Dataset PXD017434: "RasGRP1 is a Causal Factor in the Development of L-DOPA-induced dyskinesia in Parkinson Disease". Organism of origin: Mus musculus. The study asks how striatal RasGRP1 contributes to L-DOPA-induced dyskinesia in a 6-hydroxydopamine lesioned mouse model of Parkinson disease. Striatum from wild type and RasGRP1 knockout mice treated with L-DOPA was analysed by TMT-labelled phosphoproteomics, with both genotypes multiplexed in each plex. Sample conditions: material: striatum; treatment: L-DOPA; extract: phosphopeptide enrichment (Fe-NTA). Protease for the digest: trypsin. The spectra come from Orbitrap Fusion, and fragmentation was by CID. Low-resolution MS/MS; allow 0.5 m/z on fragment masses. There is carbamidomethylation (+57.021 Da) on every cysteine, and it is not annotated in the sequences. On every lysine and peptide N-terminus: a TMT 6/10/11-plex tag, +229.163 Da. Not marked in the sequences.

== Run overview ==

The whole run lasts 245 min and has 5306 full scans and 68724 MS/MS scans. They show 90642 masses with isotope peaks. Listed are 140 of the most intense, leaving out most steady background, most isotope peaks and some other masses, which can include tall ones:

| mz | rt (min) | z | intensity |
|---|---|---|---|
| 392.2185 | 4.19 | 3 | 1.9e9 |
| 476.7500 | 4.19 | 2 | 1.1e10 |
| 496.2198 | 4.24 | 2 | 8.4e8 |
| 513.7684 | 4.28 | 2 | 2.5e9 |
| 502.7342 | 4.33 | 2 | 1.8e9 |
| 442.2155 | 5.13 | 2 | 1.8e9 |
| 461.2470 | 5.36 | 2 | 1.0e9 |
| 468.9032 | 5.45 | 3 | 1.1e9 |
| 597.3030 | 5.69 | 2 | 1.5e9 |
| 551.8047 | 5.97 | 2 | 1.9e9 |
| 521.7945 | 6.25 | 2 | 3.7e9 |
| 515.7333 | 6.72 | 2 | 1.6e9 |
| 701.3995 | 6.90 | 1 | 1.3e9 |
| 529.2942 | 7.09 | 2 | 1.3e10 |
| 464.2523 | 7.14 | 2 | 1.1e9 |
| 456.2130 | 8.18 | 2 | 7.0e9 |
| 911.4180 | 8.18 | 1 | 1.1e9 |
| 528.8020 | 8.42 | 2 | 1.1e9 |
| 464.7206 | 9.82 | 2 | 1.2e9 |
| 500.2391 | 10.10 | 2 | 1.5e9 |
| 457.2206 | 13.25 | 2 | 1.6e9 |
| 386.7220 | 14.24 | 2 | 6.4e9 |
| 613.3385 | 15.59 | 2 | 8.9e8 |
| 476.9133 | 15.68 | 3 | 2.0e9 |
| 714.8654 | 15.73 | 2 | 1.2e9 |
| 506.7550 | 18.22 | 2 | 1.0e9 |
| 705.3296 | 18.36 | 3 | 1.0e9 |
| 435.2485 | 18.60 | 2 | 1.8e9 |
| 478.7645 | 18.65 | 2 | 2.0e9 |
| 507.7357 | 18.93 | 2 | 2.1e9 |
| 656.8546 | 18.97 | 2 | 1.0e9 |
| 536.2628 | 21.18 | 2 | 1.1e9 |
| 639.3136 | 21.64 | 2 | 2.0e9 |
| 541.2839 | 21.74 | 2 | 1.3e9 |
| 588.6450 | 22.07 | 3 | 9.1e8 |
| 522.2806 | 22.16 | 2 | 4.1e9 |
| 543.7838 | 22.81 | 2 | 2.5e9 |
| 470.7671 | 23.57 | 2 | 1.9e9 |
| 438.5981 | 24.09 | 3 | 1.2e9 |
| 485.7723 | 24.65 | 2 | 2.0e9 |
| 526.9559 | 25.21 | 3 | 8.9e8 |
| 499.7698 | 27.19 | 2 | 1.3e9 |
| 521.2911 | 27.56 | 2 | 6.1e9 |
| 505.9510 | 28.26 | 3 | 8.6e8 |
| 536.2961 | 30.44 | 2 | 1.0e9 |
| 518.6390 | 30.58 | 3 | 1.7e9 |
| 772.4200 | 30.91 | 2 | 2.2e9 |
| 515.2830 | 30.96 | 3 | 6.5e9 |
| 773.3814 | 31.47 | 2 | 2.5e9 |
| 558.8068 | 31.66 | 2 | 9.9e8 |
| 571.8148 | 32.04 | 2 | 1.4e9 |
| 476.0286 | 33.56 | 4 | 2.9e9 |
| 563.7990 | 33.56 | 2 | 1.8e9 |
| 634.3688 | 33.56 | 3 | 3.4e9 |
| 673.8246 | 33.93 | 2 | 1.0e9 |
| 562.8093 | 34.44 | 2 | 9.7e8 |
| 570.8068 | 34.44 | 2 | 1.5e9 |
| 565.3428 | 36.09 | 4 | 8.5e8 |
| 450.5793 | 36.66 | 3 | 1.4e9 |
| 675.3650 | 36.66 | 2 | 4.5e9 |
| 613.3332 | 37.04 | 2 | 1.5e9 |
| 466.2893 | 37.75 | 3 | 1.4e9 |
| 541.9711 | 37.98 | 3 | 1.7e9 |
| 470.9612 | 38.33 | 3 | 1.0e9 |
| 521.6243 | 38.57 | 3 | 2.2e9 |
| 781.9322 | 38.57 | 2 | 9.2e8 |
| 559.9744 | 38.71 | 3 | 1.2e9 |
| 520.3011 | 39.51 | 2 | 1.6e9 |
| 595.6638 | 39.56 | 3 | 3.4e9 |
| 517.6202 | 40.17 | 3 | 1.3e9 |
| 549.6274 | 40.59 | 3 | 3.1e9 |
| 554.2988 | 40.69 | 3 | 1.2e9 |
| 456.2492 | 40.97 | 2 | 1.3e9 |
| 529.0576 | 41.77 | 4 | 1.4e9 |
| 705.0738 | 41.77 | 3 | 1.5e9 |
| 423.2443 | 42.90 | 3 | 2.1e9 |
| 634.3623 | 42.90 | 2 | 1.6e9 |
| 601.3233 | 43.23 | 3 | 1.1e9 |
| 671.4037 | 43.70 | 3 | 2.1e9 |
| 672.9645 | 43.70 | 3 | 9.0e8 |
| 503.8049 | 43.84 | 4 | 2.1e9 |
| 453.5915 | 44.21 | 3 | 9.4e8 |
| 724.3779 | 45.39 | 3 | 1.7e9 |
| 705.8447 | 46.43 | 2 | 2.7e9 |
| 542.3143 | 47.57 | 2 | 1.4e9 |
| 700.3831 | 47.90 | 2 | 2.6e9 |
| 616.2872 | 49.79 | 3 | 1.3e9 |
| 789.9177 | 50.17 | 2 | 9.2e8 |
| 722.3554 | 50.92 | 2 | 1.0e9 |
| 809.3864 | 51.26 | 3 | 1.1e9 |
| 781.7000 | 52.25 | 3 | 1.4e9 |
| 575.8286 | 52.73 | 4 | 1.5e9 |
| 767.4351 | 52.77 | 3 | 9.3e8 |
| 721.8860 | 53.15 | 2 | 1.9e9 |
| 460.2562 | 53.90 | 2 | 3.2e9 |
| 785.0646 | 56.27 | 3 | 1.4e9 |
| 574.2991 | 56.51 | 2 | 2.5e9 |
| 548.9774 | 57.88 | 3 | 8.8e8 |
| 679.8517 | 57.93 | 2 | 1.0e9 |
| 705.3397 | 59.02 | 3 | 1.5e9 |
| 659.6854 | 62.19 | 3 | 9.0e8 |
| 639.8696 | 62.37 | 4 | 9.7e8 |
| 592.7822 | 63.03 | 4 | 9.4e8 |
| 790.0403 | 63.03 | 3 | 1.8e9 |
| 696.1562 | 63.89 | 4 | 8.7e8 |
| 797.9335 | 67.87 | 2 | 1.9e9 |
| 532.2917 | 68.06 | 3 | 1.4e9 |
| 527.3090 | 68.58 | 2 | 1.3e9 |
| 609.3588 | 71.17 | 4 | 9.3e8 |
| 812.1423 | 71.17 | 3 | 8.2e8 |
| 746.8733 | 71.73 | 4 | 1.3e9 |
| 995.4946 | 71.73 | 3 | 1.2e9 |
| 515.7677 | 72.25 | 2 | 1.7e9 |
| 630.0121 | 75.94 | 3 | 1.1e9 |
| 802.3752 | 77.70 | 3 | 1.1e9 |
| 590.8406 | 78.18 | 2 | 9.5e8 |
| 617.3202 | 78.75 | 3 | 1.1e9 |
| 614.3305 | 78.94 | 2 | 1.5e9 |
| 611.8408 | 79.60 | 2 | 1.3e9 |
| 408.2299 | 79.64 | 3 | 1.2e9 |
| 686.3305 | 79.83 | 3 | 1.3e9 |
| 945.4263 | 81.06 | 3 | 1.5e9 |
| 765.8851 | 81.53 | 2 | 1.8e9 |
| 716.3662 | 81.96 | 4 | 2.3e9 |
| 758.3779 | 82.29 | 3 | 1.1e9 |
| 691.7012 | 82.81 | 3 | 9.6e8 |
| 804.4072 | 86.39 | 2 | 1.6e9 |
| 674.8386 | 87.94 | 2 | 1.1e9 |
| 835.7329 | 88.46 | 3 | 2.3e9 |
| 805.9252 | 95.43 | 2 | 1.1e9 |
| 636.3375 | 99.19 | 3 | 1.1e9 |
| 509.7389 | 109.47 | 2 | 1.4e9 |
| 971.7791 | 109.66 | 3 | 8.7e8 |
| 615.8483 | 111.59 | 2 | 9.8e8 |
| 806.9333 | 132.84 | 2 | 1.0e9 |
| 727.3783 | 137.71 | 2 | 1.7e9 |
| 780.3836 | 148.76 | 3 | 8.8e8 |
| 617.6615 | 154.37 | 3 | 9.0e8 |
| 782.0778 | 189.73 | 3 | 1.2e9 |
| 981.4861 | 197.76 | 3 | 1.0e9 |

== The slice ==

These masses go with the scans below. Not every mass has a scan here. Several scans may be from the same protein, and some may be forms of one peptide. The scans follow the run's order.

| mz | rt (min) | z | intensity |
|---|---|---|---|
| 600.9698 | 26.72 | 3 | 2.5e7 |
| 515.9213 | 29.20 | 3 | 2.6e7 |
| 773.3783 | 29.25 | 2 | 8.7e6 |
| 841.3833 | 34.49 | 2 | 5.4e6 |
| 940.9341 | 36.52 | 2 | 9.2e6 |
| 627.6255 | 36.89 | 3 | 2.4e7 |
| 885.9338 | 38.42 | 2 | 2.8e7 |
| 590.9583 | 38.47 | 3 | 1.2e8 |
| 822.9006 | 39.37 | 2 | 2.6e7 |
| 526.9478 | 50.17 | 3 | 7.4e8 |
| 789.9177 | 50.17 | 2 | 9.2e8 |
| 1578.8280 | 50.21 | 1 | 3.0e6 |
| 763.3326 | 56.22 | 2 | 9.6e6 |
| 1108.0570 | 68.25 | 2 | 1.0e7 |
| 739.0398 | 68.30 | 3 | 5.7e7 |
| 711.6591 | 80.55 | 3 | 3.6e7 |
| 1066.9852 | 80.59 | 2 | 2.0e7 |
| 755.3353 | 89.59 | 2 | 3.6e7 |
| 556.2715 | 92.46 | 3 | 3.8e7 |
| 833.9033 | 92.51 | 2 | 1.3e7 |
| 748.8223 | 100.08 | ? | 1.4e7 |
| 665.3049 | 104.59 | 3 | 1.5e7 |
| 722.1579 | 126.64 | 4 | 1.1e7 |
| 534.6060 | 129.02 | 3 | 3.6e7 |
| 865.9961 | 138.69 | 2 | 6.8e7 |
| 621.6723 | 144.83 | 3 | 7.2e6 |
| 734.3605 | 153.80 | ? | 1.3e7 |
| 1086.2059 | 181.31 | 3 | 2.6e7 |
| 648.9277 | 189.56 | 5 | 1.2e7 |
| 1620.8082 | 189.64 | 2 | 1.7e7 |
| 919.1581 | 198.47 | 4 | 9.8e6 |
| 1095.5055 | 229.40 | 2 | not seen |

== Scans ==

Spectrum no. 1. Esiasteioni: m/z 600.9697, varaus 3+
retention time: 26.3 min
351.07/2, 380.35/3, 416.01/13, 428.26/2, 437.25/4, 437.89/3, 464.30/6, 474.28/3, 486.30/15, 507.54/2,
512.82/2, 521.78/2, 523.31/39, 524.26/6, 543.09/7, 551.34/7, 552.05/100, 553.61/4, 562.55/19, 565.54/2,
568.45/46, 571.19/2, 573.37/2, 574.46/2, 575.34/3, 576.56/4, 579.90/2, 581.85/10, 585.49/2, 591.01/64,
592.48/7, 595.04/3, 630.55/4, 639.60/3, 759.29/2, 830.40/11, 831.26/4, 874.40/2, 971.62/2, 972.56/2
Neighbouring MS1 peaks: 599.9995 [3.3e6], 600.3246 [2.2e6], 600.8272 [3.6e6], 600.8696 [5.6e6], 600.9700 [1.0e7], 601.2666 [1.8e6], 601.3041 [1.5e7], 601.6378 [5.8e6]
Peptide call: RGSSAAAPPSS[Phospho]PPPGR (confidence 85%); else something else (confidence 15%)
Protein: Serine/threonine-protein kinase 32C (Stk32c, Q8QZV4)
Ions assigned:
  416.01 b7++
  437.25 y9-H3PO4++
  464.30 b8++
  486.30 y9++
  521.78 y10++
  523.31 y5
  524.26 y5 isotope
  568.45 p-H3PO4+++
  591.01 b11-H3PO4++
  639.60 b12-H3PO4++
  830.40 b7
  831.26 b7 isotope
  874.40 y8

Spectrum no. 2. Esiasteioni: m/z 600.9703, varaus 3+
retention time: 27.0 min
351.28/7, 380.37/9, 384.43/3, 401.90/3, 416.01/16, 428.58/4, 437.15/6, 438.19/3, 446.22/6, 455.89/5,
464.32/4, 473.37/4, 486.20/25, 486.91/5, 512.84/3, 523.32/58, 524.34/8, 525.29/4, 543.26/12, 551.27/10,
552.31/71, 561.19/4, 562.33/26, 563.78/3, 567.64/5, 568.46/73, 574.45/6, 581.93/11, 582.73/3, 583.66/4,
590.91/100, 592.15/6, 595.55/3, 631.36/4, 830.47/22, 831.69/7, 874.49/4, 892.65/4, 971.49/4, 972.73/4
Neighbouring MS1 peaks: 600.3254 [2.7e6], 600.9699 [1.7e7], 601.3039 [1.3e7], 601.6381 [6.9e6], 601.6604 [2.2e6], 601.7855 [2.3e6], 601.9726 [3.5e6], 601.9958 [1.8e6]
The same precursor as scan 1. The peaks in common include scan 1's b7, b7++, b8++, y5, y8 and y9++.
Peptide call: RGSSAAAPPSS[Phospho]PPPGR (confidence 85%); else something else (confidence 15%)
Protein: Serine/threonine-protein kinase 32C (Stk32c, Q8QZV4)
Ions assigned:
  380.37 b6++
  416.01 b7++
  464.32 b8++
  486.20 y9++
  523.32 y5
  524.34 y5 isotope
  568.46 p-H3PO4+++
  590.91 b11-H3PO4++
  830.47 b7
  874.49 y8
  971.49 y9

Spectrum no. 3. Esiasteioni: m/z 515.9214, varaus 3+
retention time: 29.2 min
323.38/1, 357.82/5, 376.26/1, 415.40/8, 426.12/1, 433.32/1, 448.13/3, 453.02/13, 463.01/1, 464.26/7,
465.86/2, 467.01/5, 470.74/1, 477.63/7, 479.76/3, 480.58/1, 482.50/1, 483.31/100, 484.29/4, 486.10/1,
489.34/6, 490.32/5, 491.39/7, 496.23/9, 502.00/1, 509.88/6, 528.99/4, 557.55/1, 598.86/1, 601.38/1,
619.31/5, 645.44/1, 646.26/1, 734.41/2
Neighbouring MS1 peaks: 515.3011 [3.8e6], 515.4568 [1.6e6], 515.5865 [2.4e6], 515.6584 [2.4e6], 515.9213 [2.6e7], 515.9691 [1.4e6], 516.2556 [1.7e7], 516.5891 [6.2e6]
Peptide call: RVCS[Phospho]DEGGK (confidence 99%)
Protein: VPS9 domain-containing protein 1 (Vps9d1, Q8C190)
Ions assigned:
  357.82 b4-H3PO4++
  415.40 b5-H3PO4++ or y2-H2O
  464.26 b5++
  479.76 b6-H3PO4++
  483.31 p-H3PO4+++
  528.99 b6++
  619.31 y4

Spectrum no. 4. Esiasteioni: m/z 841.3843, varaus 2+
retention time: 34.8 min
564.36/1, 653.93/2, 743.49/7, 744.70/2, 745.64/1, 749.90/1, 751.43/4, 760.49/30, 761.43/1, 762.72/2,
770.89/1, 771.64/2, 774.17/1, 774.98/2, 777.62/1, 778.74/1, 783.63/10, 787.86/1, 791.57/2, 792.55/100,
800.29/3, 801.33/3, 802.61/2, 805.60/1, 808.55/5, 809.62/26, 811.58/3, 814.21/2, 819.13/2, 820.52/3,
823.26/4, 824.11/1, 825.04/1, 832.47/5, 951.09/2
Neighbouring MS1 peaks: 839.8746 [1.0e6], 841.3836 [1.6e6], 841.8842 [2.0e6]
Peptide call: RM[Oxidation]SMS[Phospho]SISSGSAR (confidence 25%); else RMSM[Oxidation]S[Phospho]SISSGSAR (confidence 25%); else RM[Oxidation]SMSS[Phospho]ISSGSAR (confidence 15%); else RM[Oxidation]S[Phospho]MSSISSGSAR (confidence 10%); else something else (confidence 25%)
Too few site-determining ions to place the modification firmly.
Protein: Serine/threonine-protein kinase 32C (Stk32c, Q8QZV4), if the peptide is right
Ions assigned for the first candidate:
  751.43 b4
  792.55 p-H3PO4++
  820.52 b5-H3PO4
  832.47 p-H2O++

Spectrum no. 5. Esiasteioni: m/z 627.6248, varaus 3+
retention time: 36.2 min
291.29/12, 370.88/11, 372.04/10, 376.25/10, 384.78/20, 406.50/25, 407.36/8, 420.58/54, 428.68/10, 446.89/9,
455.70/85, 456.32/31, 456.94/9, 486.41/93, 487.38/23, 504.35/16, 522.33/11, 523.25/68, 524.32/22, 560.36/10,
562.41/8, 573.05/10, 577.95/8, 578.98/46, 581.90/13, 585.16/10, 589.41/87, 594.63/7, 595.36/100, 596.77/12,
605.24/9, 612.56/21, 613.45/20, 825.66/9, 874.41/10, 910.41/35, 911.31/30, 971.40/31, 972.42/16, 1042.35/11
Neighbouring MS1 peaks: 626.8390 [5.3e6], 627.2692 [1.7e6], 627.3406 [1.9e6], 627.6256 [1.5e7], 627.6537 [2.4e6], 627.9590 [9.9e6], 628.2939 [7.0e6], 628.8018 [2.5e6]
Peptide call: RGSS[Phospho]AAAPPSS[Phospho]PPPGR (confidence 45%); else RGS[Phospho]SAAAPPSS[Phospho]PPPGR (confidence 40%); else something else (confidence 15%)
Too few site-determining ions to place the modification firmly.
Protein: Serine/threonine-protein kinase 32C (Stk32c, Q8QZV4)
Ions assigned for the first candidate:
  384.78 b5++
  420.58 b6++
  428.68 y8-H2O++
  455.70 b7++ or b8-H3PO4++
  486.41 y9++
  504.35 b8++
  523.25 y5
  524.32 y5 isotope
  595.36 p-H3PO4+++
  596.77 b10++
  825.66 b14++
  874.41 y8
  910.41 b7
  971.40 y9
  972.42 y9 isotope
  1042.35 y10

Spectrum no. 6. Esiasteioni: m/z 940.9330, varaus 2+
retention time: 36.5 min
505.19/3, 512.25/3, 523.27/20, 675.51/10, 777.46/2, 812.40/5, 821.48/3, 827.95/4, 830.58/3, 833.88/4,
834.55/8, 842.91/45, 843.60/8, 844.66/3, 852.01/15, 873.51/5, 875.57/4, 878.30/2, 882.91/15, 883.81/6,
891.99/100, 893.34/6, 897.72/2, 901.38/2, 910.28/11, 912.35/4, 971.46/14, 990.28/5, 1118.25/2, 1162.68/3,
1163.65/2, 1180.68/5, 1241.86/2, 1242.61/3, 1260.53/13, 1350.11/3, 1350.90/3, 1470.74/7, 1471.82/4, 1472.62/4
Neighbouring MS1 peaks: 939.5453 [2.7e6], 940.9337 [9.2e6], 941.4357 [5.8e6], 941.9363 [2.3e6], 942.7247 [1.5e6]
Against scan 2, the neutral mass is about 79.96 Da heavier. The peaks in common include that scan's y5 and y9. Shifted by that mass: scan 2's b7 to 910.28.
Peptide call: RGS[Phospho]SAAAPPSS[Phospho]PPPGR (confidence 55%); else RGSS[Phospho]AAAPPSS[Phospho]PPPGR (confidence 30%); else something else (confidence 15%)
Too few site-determining ions to place the modification firmly.
Protein: Serine/threonine-protein kinase 32C (Stk32c, Q8QZV4)
Ions assigned for the first candidate:
  505.19 y5-H2O
  512.25 b3-H3PO4
  523.27 y5
  777.46 y7
  812.40 b7-H3PO4
  821.48 b6-H2O
  873.51 y9-H3PO4
  891.99 p-H3PO4++
  893.34 b7-NH3
  910.28 b7
  971.46 y9
  1260.53 b11-H3PO4

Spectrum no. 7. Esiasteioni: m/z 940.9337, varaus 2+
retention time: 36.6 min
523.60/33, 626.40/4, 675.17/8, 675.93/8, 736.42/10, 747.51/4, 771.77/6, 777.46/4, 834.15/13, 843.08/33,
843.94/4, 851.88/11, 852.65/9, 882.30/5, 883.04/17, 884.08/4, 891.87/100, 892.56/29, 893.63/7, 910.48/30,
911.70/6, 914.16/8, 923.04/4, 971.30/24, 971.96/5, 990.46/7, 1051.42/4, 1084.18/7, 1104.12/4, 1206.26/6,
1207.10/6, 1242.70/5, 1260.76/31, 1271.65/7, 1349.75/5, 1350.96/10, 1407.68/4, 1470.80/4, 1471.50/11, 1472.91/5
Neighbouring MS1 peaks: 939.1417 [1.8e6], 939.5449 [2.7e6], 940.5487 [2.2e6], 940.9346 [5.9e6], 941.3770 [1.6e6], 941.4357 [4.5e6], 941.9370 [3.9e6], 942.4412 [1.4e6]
Peptide call: RGS[Phospho]SAAAPPSS[Phospho]PPPGR (confidence 50%); else RGSS[Phospho]AAAPPSS[Phospho]PPPGR (confidence 25%); else RGS[Phospho]S[Phospho]AAAPPSSPPPGR (confidence 5%); else something else (confidence 20%)
Too few site-determining ions to place the modification firmly.
Protein: Serine/threonine-protein kinase 32C (Stk32c, Q8QZV4), if the peptide is right
Ions assigned for the first candidate:
  523.60 y5
  777.46 y7
  891.87 p-H3PO4++
  892.56 b7-H2O
  910.48 b7
  971.30 y9
  990.46 b8-NH3
  1260.76 b11-H3PO4
  1271.65 y13

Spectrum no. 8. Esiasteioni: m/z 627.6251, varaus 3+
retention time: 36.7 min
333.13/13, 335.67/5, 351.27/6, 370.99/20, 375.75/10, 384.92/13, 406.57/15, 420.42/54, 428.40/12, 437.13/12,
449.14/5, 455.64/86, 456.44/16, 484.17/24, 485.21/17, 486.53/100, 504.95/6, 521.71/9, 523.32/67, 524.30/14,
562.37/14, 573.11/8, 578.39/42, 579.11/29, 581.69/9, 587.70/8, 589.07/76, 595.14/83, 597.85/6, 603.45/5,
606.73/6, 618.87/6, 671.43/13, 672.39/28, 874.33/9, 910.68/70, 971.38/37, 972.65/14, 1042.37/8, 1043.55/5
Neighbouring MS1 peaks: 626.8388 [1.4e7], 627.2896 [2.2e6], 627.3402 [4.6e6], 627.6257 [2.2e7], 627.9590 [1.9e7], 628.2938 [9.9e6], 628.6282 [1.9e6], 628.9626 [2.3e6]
Peptide call: RGSS[Phospho]AAAPPSS[Phospho]PPPGR (confidence 40%); else RGS[Phospho]SAAAPPSS[Phospho]PPPGR (confidence 40%); else something else (confidence 20%)
Too few site-determining ions to place the modification firmly.
Protein: Serine/threonine-protein kinase 32C (Stk32c, Q8QZV4), if the peptide is right
Ions assigned for the first candidate:
  335.67 b5-H3PO4++
  384.92 b5++
  420.42 b6++
  455.64 b7++ or b8-H3PO4++
  486.53 y9++
  521.71 y10++
  523.32 y5
  524.30 y5 isotope
  595.14 p-H3PO4+++
  672.39 y6-H2O
  874.33 y8
  910.68 b7
  971.38 y9
  1042.37 y10
  1043.55 y10 isotope

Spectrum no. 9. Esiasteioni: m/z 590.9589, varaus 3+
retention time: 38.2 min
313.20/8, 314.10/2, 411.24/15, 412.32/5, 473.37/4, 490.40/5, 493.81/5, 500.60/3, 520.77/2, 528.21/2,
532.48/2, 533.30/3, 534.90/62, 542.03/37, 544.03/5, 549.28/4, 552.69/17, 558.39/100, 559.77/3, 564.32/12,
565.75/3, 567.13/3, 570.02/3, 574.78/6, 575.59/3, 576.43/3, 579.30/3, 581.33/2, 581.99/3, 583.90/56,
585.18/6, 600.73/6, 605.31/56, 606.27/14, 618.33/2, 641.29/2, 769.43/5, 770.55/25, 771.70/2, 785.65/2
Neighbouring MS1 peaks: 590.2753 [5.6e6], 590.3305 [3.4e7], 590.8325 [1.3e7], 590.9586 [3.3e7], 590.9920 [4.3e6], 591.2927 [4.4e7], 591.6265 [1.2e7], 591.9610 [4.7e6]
Peptide call: MEDPQRS[Phospho]QNK (confidence 99%)
Protein: Ephexin-1 (Ngef, Q8CHT1)
Ions assigned:
  493.81 b6++
  534.90 y7-H3PO4++ or y6++
  558.39 p-H3PO4+++
  583.90 y7++
  605.31 b3
  606.27 b3 isotope
  618.33 y3

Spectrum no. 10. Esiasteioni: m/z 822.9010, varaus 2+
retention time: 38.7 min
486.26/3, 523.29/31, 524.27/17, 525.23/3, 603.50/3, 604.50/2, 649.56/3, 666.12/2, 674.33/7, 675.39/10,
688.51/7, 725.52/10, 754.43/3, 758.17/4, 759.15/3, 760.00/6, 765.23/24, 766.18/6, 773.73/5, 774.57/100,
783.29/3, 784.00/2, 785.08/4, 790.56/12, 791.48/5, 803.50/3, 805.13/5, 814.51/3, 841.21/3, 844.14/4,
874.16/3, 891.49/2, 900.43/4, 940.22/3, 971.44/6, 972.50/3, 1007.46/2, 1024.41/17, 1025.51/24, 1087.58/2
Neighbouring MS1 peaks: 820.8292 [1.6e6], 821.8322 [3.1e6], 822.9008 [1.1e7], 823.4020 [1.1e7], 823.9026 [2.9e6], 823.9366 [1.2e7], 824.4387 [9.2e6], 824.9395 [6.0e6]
Compared with scan 2, this peptide measures about 156.10 Da lighter. Shared peaks include scan 2's y5 and y9. Shifted by that mass: that scan's b7 to 674.33 (b6 here).
Peptide call: GSSAAAPPSS[Phospho]PPPGR (confidence 80%); else GSSAAAPPS[Phospho]SPPPGR (confidence 10%)
Too few site-determining ions to place the modification firmly.
Protein: Serine/threonine-protein kinase 32C (Stk32c, Q8QZV4)
Ions assigned for the first candidate:
  523.29 y5
  603.50 b5
  674.33 b6
  971.44 y9
  972.50 y9 isotope
  1024.41 b10-H3PO4 or y10-H2O
  1025.51 y10-NH3

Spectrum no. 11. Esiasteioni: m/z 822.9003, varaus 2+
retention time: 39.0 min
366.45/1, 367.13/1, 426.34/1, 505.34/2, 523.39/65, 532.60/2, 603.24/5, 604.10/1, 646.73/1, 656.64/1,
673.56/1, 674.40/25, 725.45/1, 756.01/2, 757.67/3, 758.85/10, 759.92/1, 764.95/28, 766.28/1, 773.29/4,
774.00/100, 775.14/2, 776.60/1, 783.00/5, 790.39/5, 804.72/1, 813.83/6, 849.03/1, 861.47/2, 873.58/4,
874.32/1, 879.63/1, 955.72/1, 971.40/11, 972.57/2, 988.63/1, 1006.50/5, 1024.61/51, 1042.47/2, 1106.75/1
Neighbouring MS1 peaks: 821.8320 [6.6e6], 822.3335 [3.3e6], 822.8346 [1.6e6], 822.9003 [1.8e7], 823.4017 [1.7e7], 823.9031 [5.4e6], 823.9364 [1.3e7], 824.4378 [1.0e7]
Compared with scan 2, the neutral mass is about 156.10 Da lighter. Shared peaks include that scan's y5 and y9. Shifted by that mass: scan 2's b7 to 674.40 (b6 here).
Peptide call: GSSAAAPPSS[Phospho]PPPGR (confidence 98%)
Protein: Serine/threonine-protein kinase 32C (Stk32c, Q8QZV4)
Ions assigned:
  505.34 y5-H2O
  523.39 y5
  603.24 b5
  604.10 b5 isotope
  674.40 b6
  774.00 p-H3PO4++
  813.83 p-H2O++
  873.58 y9-H3PO4
  971.40 y9
  972.57 y9 isotope
  1024.61 b10-H3PO4
  1042.47 y10

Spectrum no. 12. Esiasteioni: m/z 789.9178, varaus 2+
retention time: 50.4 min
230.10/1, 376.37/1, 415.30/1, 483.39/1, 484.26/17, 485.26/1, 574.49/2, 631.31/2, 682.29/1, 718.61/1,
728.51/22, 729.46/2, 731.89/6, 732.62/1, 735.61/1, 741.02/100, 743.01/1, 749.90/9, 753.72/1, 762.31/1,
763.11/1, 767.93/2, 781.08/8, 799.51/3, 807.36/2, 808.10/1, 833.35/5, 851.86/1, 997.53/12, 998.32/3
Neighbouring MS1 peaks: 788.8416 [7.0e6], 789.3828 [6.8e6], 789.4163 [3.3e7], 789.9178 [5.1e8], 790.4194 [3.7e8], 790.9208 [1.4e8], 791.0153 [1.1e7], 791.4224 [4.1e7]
Peptide call: GQS[Phospho]PTAPGPTK (confidence 99%)
Protein: Microtubule-associated protein 6 (Map6, Q7TSJ2)
Ions assigned:
  376.37 y1
  484.26 b3-H3PO4
  485.26 b3-H3PO4 isotope
  574.49 y3
  728.51 y5
  729.46 y5 isotope
  741.02 p-H3PO4++
  781.08 p-H2O++
  799.51 y6
  833.35 b6-H2O
  997.53 y8

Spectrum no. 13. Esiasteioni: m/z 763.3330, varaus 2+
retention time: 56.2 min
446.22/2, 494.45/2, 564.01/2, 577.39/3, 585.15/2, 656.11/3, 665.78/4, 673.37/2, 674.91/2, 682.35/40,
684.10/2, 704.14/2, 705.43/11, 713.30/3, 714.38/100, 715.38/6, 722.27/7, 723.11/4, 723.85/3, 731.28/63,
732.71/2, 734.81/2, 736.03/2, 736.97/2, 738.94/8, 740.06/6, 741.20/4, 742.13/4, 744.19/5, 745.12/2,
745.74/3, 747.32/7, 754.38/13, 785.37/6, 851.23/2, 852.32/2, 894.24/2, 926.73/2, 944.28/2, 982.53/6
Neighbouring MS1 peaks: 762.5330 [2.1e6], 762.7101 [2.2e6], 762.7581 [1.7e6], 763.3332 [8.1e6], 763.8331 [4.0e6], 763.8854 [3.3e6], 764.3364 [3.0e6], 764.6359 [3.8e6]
Peptide call: M[Oxidation]S[Phospho]MSSISSGSAR (confidence 90%)
Protein: Serine/threonine-protein kinase 32C (Stk32c, Q8QZV4)
Ions assigned:
  446.22 b2-H3PO4
  577.39 b3-H3PO4
  714.38 p-H3PO4++
  744.19 b4-H2O
  745.12 b4-H2O isotope
  747.32 y8-NH3
  754.38 p-H2O++
  944.28 b6-H2O
  982.53 y10

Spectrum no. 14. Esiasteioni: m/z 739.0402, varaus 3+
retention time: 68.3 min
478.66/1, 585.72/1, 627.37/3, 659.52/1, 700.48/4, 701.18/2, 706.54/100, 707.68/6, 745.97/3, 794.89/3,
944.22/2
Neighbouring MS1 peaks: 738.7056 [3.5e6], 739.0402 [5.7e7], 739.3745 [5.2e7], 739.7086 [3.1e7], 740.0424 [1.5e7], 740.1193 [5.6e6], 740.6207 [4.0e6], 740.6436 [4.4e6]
Peptide call: ATGPAPGPS[Phospho]VDRETVAAPGR (confidence 80%); else AT[Phospho]GPAPGPSVDRETVAAPGR (confidence 5%); else something else (confidence 15%)
Too few site-determining ions to place the modification firmly.
Protein: Microtubule-associated protein 6 (Map6, Q7TSJ2)
Ions assigned for the first candidate:
  627.37 b5
  706.54 p-H3PO4+++
  745.97 y15-H3PO4++
  794.89 y15++

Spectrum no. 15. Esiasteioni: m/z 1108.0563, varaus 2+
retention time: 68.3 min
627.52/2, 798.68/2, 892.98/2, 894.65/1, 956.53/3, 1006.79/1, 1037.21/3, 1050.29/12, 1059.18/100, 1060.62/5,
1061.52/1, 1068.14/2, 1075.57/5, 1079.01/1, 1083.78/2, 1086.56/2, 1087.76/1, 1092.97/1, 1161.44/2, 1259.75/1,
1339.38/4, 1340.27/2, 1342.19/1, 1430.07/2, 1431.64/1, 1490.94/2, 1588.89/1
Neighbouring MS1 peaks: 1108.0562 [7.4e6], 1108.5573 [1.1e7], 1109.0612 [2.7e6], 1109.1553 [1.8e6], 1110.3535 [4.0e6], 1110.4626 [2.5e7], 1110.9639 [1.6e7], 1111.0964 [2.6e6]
Peptide call: ATGPAPGPS[Phospho]VDRETVAAPGR (confidence 55%); else something else (confidence 45%)
Protein: Microtubule-associated protein 6 (Map6, Q7TSJ2), if the peptide is right
Ions assigned:
  627.52 b5
  956.53 y9
  1059.18 p-H3PO4++
  1259.75 b11
  1490.94 y15-H3PO4

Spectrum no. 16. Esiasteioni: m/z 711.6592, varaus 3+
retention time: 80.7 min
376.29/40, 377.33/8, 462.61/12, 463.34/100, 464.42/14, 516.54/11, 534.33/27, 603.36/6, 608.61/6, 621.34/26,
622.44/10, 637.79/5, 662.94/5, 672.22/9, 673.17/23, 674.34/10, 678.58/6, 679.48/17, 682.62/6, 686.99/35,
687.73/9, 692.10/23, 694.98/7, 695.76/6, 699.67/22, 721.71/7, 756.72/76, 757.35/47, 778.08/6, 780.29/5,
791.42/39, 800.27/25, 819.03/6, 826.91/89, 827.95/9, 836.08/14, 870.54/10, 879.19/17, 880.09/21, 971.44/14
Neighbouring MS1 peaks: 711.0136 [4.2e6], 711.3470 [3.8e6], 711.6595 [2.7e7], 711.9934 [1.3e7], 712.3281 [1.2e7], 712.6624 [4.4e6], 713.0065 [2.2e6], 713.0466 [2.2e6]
Peptide call: EADDES[Phospho]LDEQASASK (confidence 99%)
Protein: Cdc42 effector protein 4 (Cdc42ep4, Q9JM96)
Ions assigned:
  376.29 y1
  377.33 y1 isotope
  463.34 y2
  464.42 y2 isotope
  534.33 y3
  603.36 y4-H2O
  621.34 y4
  622.44 y4 isotope
  672.22 b10-H3PO4++
  673.17 y10++
  756.72 b11++
  791.42 b12-H2O++
  800.27 b12++
  826.91 b13-H2O++
  836.08 b13++
  870.54 b14-H2O++
  971.44 b7-H3PO4

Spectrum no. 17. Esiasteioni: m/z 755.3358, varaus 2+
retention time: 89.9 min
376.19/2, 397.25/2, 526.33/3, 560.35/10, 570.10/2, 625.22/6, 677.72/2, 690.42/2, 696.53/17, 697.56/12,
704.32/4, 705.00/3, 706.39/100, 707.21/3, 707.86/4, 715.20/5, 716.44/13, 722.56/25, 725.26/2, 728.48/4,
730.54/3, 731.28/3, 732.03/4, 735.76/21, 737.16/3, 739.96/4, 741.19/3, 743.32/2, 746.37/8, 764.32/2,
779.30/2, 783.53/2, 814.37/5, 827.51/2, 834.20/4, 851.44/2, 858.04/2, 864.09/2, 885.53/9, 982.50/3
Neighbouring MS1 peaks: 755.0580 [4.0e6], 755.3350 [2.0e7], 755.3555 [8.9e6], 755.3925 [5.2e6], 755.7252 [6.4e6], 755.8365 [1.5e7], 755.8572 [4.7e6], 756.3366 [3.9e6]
Peptide call: MS[Phospho]MSSISSGSAR (confidence 85%); else something else (confidence 15%)
Protein: Serine/threonine-protein kinase 32C (Stk32c, Q8QZV4)
Ions assigned:
  526.33 y11-H3PO4++
  706.39 p-H3PO4++
  764.32 y8
  851.44 y9
  982.50 y10

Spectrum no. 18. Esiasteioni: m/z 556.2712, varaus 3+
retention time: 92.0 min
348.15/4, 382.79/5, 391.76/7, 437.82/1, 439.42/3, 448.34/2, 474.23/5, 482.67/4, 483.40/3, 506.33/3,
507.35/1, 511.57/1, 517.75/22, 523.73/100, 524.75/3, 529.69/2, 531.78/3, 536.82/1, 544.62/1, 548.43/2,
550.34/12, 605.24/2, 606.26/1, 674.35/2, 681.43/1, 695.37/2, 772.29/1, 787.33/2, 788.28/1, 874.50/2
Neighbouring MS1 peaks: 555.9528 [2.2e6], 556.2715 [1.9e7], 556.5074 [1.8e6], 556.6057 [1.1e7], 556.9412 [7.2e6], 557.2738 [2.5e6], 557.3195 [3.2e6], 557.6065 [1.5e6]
Peptide call: SIQHSIS[Phospho]MPAMR (confidence 90%); else SIQHS[Phospho]ISMPAMR (confidence 5%)
Too few site-determining ions to place the modification firmly.
Protein: Tumor protein D52 (Tpd52, F8WHQ1)
Ions assigned for the first candidate:
  348.15 b4++
  391.76 b5++
  439.42 b6-H2O++
  474.23 y4
  482.67 b7-H3PO4++
  506.33 y9-H3PO4++
  523.73 p-H3PO4+++
  531.78 b7++
  548.43 b8-H3PO4++
  550.34 p-H2O+++
  605.24 y5
  674.35 y6-H3PO4
  772.29 y6
  787.33 y7-H3PO4
  874.50 y8-H3PO4

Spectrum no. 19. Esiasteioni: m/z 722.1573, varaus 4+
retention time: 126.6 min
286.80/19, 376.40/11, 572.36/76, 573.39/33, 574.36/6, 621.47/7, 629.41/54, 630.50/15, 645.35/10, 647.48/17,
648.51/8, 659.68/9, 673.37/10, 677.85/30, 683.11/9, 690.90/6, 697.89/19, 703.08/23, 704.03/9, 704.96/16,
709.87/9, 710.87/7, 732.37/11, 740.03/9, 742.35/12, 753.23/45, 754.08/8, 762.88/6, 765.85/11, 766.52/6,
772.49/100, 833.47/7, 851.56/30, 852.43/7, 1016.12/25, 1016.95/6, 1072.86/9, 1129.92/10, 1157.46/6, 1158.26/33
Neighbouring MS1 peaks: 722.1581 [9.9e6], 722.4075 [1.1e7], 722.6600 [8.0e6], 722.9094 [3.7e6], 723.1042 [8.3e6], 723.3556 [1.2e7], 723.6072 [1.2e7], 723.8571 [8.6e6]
Peptide call: GQS[Phospho]PTAPGPTKDQGAVLLGPVK (confidence 80%); else GQSPT[Phospho]APGPTKDQGAVLLGPVK (confidence 5%)
Too few site-determining ions to place the modification firmly.
Protein: Microtubule-associated protein 6 (Map6, Q7TSJ2)
Ions assigned for the first candidate:
  286.80 y3++
  376.40 y1
  572.36 y3
  573.39 y3 isotope
  629.41 y4
  630.50 y4 isotope
  697.89 p-H3PO4++++
  703.08 y17+++
  732.37 b11-H3PO4++
  742.35 y5
  753.23 b6-H3PO4 or b18+++
  851.56 b6
  852.43 b6 isotope
  1016.12 b16++
  1072.86 b17++

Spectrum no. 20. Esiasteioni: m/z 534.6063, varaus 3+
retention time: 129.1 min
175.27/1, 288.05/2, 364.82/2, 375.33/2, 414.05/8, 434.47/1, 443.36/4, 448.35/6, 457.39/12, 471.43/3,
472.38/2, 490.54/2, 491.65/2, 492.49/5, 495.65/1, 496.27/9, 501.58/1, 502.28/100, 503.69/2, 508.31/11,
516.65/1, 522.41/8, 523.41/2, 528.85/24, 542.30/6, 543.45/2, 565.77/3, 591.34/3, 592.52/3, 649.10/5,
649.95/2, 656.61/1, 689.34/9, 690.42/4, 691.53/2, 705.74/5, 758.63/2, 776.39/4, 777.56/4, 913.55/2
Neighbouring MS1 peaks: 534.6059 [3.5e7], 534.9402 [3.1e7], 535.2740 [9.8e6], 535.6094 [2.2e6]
Peptide call: LQAFSHS[Phospho]FSIR (confidence 80%); else LQAFS[Phospho]HSFSIR (confidence 15%)
Too few site-determining ions to place the modification firmly.
Protein: Tumor protein D52 (Tpd52, F8WHQ1)
Ions assigned for the first candidate:
  364.82 y6-H3PO4++
  375.33 y3
  414.05 y6++
  443.36 a2
  457.39 y7++ or b6++
  471.43 b2
  502.28 p-H3PO4+++
  522.41 y4
  523.41 y4 isotope
  528.85 p-H2O+++
  542.30 b3
  543.45 b3 isotope
  591.34 y5-H3PO4
  689.34 y5 or b4
  776.39 b5

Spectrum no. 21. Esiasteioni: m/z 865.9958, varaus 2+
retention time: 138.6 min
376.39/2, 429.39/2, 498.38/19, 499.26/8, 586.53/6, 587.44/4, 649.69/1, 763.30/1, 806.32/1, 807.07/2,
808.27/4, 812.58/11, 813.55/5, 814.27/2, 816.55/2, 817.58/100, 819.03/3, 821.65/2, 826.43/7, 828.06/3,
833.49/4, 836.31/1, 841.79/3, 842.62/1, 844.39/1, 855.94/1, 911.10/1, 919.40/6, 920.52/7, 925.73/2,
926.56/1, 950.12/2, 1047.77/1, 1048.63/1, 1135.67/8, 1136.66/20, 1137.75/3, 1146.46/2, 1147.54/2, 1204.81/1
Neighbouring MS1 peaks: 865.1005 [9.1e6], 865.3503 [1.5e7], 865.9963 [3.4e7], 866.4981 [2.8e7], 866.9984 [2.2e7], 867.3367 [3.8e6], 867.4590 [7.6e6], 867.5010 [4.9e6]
Peptide call: AQS[Phospho]PLLPEPLK (confidence 99%)
Protein: Microtubule-associated protein 6 (Map6, Q7TSJ2)
Ions assigned:
  376.39 y1
  498.38 b3-H3PO4
  499.26 b3-H3PO4 isotope
  586.53 y3
  812.58 y5
  813.55 y5 isotope
  821.65 b6-H3PO4
  1047.77 b8-H3PO4
  1135.67 y8
  1204.81 y9-H3PO4

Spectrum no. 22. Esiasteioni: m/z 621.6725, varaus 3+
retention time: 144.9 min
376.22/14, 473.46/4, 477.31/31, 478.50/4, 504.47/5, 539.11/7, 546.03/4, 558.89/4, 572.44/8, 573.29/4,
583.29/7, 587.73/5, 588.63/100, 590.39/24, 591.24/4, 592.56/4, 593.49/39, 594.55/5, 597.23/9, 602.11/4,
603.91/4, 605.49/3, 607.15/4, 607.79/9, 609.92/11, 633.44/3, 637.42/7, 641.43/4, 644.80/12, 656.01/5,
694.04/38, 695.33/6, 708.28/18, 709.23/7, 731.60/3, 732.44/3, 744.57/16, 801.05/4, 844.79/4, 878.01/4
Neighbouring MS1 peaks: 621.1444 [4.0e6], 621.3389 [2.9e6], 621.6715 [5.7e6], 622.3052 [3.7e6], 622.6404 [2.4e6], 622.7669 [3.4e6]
Peptide call: ASAAFSSVGS[Phospho]VITK (confidence 30%); else ASAAFSS[Phospho]VGSVITK (confidence 25%); else ASAAFS[Phospho]SVGSVITK (confidence 20%); else AS[Phospho]AAFSSVGSVITK (confidence 15%)
Too few site-determining ions to place the modification firmly.
Protein: Tumor protein D52 (Tpd52, F8WHQ1)
Ions assigned for the first candidate:
  376.22 y1
  477.31 y2
  478.50 y2 isotope
  572.44 y3-H2O
  573.29 y3-H2O isotope
  590.39 y3
  591.24 y3 isotope
  593.49 y9++
  637.42 b11++
  644.80 b12-H3PO4++
  694.04 b12++
  695.33 b13-H3PO4++
  744.57 b13++

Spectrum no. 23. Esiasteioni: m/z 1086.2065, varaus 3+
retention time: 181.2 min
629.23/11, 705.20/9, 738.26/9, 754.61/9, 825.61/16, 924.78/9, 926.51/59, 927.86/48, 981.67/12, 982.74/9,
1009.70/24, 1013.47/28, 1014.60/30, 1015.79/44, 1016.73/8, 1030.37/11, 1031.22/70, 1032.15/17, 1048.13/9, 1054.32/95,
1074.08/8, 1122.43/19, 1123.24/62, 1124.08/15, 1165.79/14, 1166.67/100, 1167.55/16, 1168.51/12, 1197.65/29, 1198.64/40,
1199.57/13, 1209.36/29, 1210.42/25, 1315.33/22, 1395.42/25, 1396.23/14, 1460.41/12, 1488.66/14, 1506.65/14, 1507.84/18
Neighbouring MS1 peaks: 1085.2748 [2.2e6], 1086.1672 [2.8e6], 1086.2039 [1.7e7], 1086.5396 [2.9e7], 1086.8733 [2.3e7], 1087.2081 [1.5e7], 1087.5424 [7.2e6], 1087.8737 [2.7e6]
Peptide call: GTQLPTVSPSPPVM[Oxidation]IPTVPHTEYIEGS[Phospho]P (confidence 75%); else GTQLPTVSPSPPVM[Oxidation]IPTVPHT[Phospho]EYIEGSP (confidence 5%); else something else (confidence 20%)
Too few site-determining ions to place the modification firmly.
Protein: Microtubule-associated protein 6 (Map6, Q7TSJ2), if the peptide is right
Ions assigned for the first candidate:
  629.23 b4
  926.51 b7
  981.67 y18-H3PO4++ or y17++
  1013.47 b8
  1015.79 b18-H2O++
  1030.37 y18++
  1074.08 y19++
  1122.43 y20++
  1197.65 b10
  1209.36 y10
  1210.42 y10 isotope
  1488.66 y13-H2O
  1506.65 y13

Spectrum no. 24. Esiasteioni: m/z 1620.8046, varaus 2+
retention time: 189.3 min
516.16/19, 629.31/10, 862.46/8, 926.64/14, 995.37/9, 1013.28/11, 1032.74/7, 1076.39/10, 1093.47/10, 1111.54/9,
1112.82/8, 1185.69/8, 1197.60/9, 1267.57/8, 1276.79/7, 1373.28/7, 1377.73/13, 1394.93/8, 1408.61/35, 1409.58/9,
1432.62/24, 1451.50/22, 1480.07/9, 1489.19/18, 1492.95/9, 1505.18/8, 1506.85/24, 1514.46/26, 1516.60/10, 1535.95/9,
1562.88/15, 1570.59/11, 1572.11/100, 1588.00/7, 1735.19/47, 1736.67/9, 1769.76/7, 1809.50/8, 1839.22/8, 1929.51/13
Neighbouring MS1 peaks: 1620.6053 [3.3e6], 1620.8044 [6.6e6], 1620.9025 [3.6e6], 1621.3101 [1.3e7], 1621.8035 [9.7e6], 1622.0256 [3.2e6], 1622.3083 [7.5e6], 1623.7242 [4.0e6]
Peptide call: GTQLPTVSPSPPVMIPTVPHTEYIEGS[Phospho]P (confidence 75%); else GTQLPTVSPSPPVMIPTVPHT[Phospho]EYIEGSP (confidence 5%); else GTQLPTVSPSPPVMIPT[Phospho]VPHTEYIEGSP (confidence 5%)
Too few site-determining ions to place the modification firmly.
Protein: Microtubule-associated protein 6 (Map6, Q7TSJ2)
Ions assigned for the first candidate:
  516.16 b3
  629.31 b4
  926.64 b7
  995.37 b8-H2O
  1013.28 b8 or y18-H2O++
  1093.47 b9-NH3
  1111.54 y10-H3PO4
  1197.60 b10
  1276.79 b11-H2O
  1408.61 y13-H3PO4
  1451.50 b25++
  1480.07 b26++
  1506.85 y13
  1514.46 b27-H3PO4++
  1572.11 p-H3PO4++
  1735.19 b15

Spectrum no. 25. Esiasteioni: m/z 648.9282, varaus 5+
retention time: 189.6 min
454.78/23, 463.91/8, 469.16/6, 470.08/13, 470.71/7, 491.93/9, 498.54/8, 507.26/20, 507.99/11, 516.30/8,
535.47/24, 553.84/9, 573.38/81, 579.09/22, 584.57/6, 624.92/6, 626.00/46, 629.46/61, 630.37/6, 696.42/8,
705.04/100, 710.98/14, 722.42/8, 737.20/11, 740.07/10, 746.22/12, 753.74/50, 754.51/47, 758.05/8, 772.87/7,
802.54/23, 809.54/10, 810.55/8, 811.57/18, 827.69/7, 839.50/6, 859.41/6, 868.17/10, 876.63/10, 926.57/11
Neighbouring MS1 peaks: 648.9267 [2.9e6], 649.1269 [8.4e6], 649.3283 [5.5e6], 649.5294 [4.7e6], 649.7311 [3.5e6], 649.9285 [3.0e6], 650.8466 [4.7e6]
Peptide call: GTQLPTVSPSPPVMIPTVPHTEYIEGS[Phospho]P (confidence 65%); else GTQLPTVSPSPPVMIPTVPHTEY[Phospho]IEGSP (confidence 10%); else GTQLPTVSPSPPVMIPTVPHT[Phospho]EYIEGSP (confidence 5%); else GTQLPTVSPSPPVMIPT[Phospho]VPHTEYIEGSP (confidence 5%); else something else (confidence 15%)
Too few site-determining ions to place the modification firmly.
Protein: Microtubule-associated protein 6 (Map6, Q7TSJ2)
Ions assigned for the first candidate:
  469.16 y4
  516.30 b3
  753.74 y13++
  802.54 b14-H2O++
  809.54 b6-H2O
  811.57 b14++
  868.17 b15++
  926.57 b7

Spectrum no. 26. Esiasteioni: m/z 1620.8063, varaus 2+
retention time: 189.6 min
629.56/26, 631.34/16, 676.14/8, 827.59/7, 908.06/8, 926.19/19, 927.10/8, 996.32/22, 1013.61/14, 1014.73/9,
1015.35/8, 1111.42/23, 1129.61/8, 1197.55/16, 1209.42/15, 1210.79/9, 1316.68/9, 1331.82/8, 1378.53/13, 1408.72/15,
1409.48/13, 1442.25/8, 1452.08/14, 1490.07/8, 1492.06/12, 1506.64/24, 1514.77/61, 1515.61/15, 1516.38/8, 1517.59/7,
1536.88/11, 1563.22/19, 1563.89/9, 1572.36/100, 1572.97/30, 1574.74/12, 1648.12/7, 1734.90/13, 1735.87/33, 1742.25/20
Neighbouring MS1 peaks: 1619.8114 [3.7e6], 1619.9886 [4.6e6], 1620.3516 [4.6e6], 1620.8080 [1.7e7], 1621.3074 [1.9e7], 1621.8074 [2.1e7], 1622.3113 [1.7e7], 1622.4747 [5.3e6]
Peptide call: GTQLPTVSPSPPVMIPTVPHTEYIEGS[Phospho]P (confidence 40%); else GTQLPTVSPSPPVMIPTVPHT[Phospho]EYIEGSP (confidence 30%); else GTQLPTVSPSPPVMIPT[Phospho]VPHTEYIEGSP (confidence 15%)
Too few site-determining ions to place the modification firmly.
Protein: Microtubule-associated protein 6 (Map6, Q7TSJ2)
Ions assigned for the first candidate:
  629.56 b4
  827.59 b6
  996.32 b8-NH3
  1013.61 b8
  1014.73 b8 isotope
  1111.42 y10-H3PO4
  1197.55 b10
  1209.42 y10
  1408.72 y13-H3PO4
  1442.25 b25-H2O++
  1506.64 y13
  1514.77 b27-H3PO4++
  1563.22 b27++
  1734.90 b15

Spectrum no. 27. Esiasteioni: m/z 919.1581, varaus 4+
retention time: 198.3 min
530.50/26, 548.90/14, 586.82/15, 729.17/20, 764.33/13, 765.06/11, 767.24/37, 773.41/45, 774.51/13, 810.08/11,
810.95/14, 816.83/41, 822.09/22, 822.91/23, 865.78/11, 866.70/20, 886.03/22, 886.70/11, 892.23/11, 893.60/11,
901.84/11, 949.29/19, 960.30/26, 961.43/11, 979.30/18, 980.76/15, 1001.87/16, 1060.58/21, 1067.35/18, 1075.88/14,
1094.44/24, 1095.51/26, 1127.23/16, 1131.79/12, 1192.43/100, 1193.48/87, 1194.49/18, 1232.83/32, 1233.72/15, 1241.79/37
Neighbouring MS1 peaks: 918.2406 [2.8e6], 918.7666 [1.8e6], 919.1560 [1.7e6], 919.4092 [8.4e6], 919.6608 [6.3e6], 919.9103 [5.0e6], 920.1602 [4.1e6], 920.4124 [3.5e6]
Peptide call: PAGGDFGEVLNSTANATSTMTTEPPPEQMTES[Phospho]P (confidence 50%); else PAGGDFGEVLNSTANATSTMTTEPPPEQMT[Phospho]ESP (confidence 5%); else something else (confidence 45%)
Too few site-determining ions to place the modification firmly.
Protein: Tumor protein D52 (Tpd52, F8WHQ1), if the peptide is right
Ions assigned for the first candidate:
  773.41 b14++
  865.78 b16++
  960.30 b8 or b18++
  1075.88 b20++
  1094.44 y10-H3PO4
  1095.51 y9
  1192.43 y10
  1193.48 y10 isotope
  1232.83 b23-H2O++
  1241.79 b23++

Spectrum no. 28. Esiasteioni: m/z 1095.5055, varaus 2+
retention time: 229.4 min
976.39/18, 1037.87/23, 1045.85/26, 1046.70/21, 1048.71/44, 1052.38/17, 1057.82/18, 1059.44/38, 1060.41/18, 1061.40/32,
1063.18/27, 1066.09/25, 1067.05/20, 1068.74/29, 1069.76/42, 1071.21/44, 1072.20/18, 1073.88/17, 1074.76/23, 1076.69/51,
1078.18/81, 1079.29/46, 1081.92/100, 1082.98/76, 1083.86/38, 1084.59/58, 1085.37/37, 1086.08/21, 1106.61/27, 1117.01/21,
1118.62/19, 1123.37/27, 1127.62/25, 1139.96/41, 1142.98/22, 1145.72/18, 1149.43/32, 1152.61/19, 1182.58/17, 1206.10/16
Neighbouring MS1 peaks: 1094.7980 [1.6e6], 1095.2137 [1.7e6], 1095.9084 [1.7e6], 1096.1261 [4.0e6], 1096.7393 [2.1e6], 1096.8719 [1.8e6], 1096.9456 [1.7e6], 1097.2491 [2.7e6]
Peptide call: not identified

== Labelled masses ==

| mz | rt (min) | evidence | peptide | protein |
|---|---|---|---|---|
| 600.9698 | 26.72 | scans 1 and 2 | RGSSAAAPPSS[Phospho]PPPGR | Stk32c |
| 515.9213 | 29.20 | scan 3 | RVCS[Phospho]DEGGK | Vps9d1 |
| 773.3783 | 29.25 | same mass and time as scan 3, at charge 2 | RVCS[Phospho]DEGGK | Vps9d1 |
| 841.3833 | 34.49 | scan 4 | RM[Oxidation]SMS[Phospho]SISSGSAR (only a guess) | Stk32c, if the peptide is right |
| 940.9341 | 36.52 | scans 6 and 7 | RGS[Phospho]SAAAPPSS[Phospho]PPPGR (site uncertain) | Stk32c |
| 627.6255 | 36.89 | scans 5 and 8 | RGSS[Phospho]AAAPPSS[Phospho]PPPGR (site uncertain) | Stk32c |
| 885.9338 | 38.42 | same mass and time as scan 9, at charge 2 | MEDPQRS[Phospho]QNK | Ngef |
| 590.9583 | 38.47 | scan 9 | MEDPQRS[Phospho]QNK | Ngef |
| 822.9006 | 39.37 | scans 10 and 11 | GSSAAAPPSS[Phospho]PPPGR | Stk32c |
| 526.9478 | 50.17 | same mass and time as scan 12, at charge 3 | GQS[Phospho]PTAPGPTK | Map6 |
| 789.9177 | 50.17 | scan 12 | GQS[Phospho]PTAPGPTK | Map6 |
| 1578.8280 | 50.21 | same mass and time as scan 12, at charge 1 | GQS[Phospho]PTAPGPTK | Map6 |
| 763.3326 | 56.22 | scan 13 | M[Oxidation]S[Phospho]MSSISSGSAR | Stk32c |
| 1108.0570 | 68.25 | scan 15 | ATGPAPGPS[Phospho]VDRETVAAPGR (uncertain) | Map6, if the peptide is right |
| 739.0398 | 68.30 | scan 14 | ATGPAPGPS[Phospho]VDRETVAAPGR (site uncertain) | Map6 |
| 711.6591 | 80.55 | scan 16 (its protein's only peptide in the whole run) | EADDES[Phospho]LDEQASASK | Cdc42ep4 (rests on one peptide) |
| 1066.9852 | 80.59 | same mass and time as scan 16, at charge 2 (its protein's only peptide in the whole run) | EADDES[Phospho]LDEQASASK | Cdc42ep4 (rests on one peptide) |
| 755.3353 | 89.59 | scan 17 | MS[Phospho]MSSISSGSAR | Stk32c |
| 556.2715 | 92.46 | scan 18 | SIQHSIS[Phospho]MPAMR (site uncertain) | Tpd52 |
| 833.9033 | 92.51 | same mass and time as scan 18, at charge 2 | SIQHSIS[Phospho]MPAMR (site uncertain) | Tpd52 |
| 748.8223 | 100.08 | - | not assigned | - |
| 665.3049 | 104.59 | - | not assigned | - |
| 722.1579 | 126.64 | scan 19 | GQS[Phospho]PTAPGPTKDQGAVLLGPVK (site uncertain) | Map6 |
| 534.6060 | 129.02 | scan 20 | LQAFSHS[Phospho]FSIR (site uncertain) | Tpd52 |
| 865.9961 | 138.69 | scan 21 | AQS[Phospho]PLLPEPLK | Map6 |
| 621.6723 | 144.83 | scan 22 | ASAAFSSVGS[Phospho]VITK (site uncertain) | Tpd52 |
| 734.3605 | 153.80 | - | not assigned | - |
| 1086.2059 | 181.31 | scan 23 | GTQLPTVSPSPPVM[Oxidation]IPTVPHTEYIEGS[Phospho]P (uncertain) | Map6, if the peptide is right |
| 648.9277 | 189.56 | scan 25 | GTQLPTVSPSPPVMIPTVPHTEYIEGS[Phospho]P (site uncertain) | Map6 |
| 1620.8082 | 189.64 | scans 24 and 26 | GTQLPTVSPSPPVMIPTVPHTEYIEGS[Phospho]P (site uncertain) | Map6 |
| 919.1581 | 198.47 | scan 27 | PAGGDFGEVLNSTANATSTMTTEPPPEQMTES[Phospho]P (uncertain) | Tpd52, if the peptide is right |
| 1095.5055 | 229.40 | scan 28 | not assigned | - |

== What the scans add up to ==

- Scans 1, 2, 5, 6, 10, 11, 13 and 17: 3 peptides of Serine/threonine-protein kinase 32C (Stk32c, Q8QZV4). These scans cover residues 8-23 and 68-79 of its 488 residues. Scans 4, 7 and 8 may belong here too.
- Scans 12, 14, 19, 21, 24, 25 and 26: 5 peptides of Microtubule-associated protein 6 (Map6, Q7TSJ2). These scans cover residues 78-97, 630-651, 685-695 and 879-906 of its 906 residues. Scans 15 and 23 may belong here too.
- Scans 18, 20 and 22: 3 peptides of Tumor protein D52 (Tpd52, F8WHQ1). These scans cover residues 149-162 and 169-191 of its 247 residues. Scan 27 may belong here too.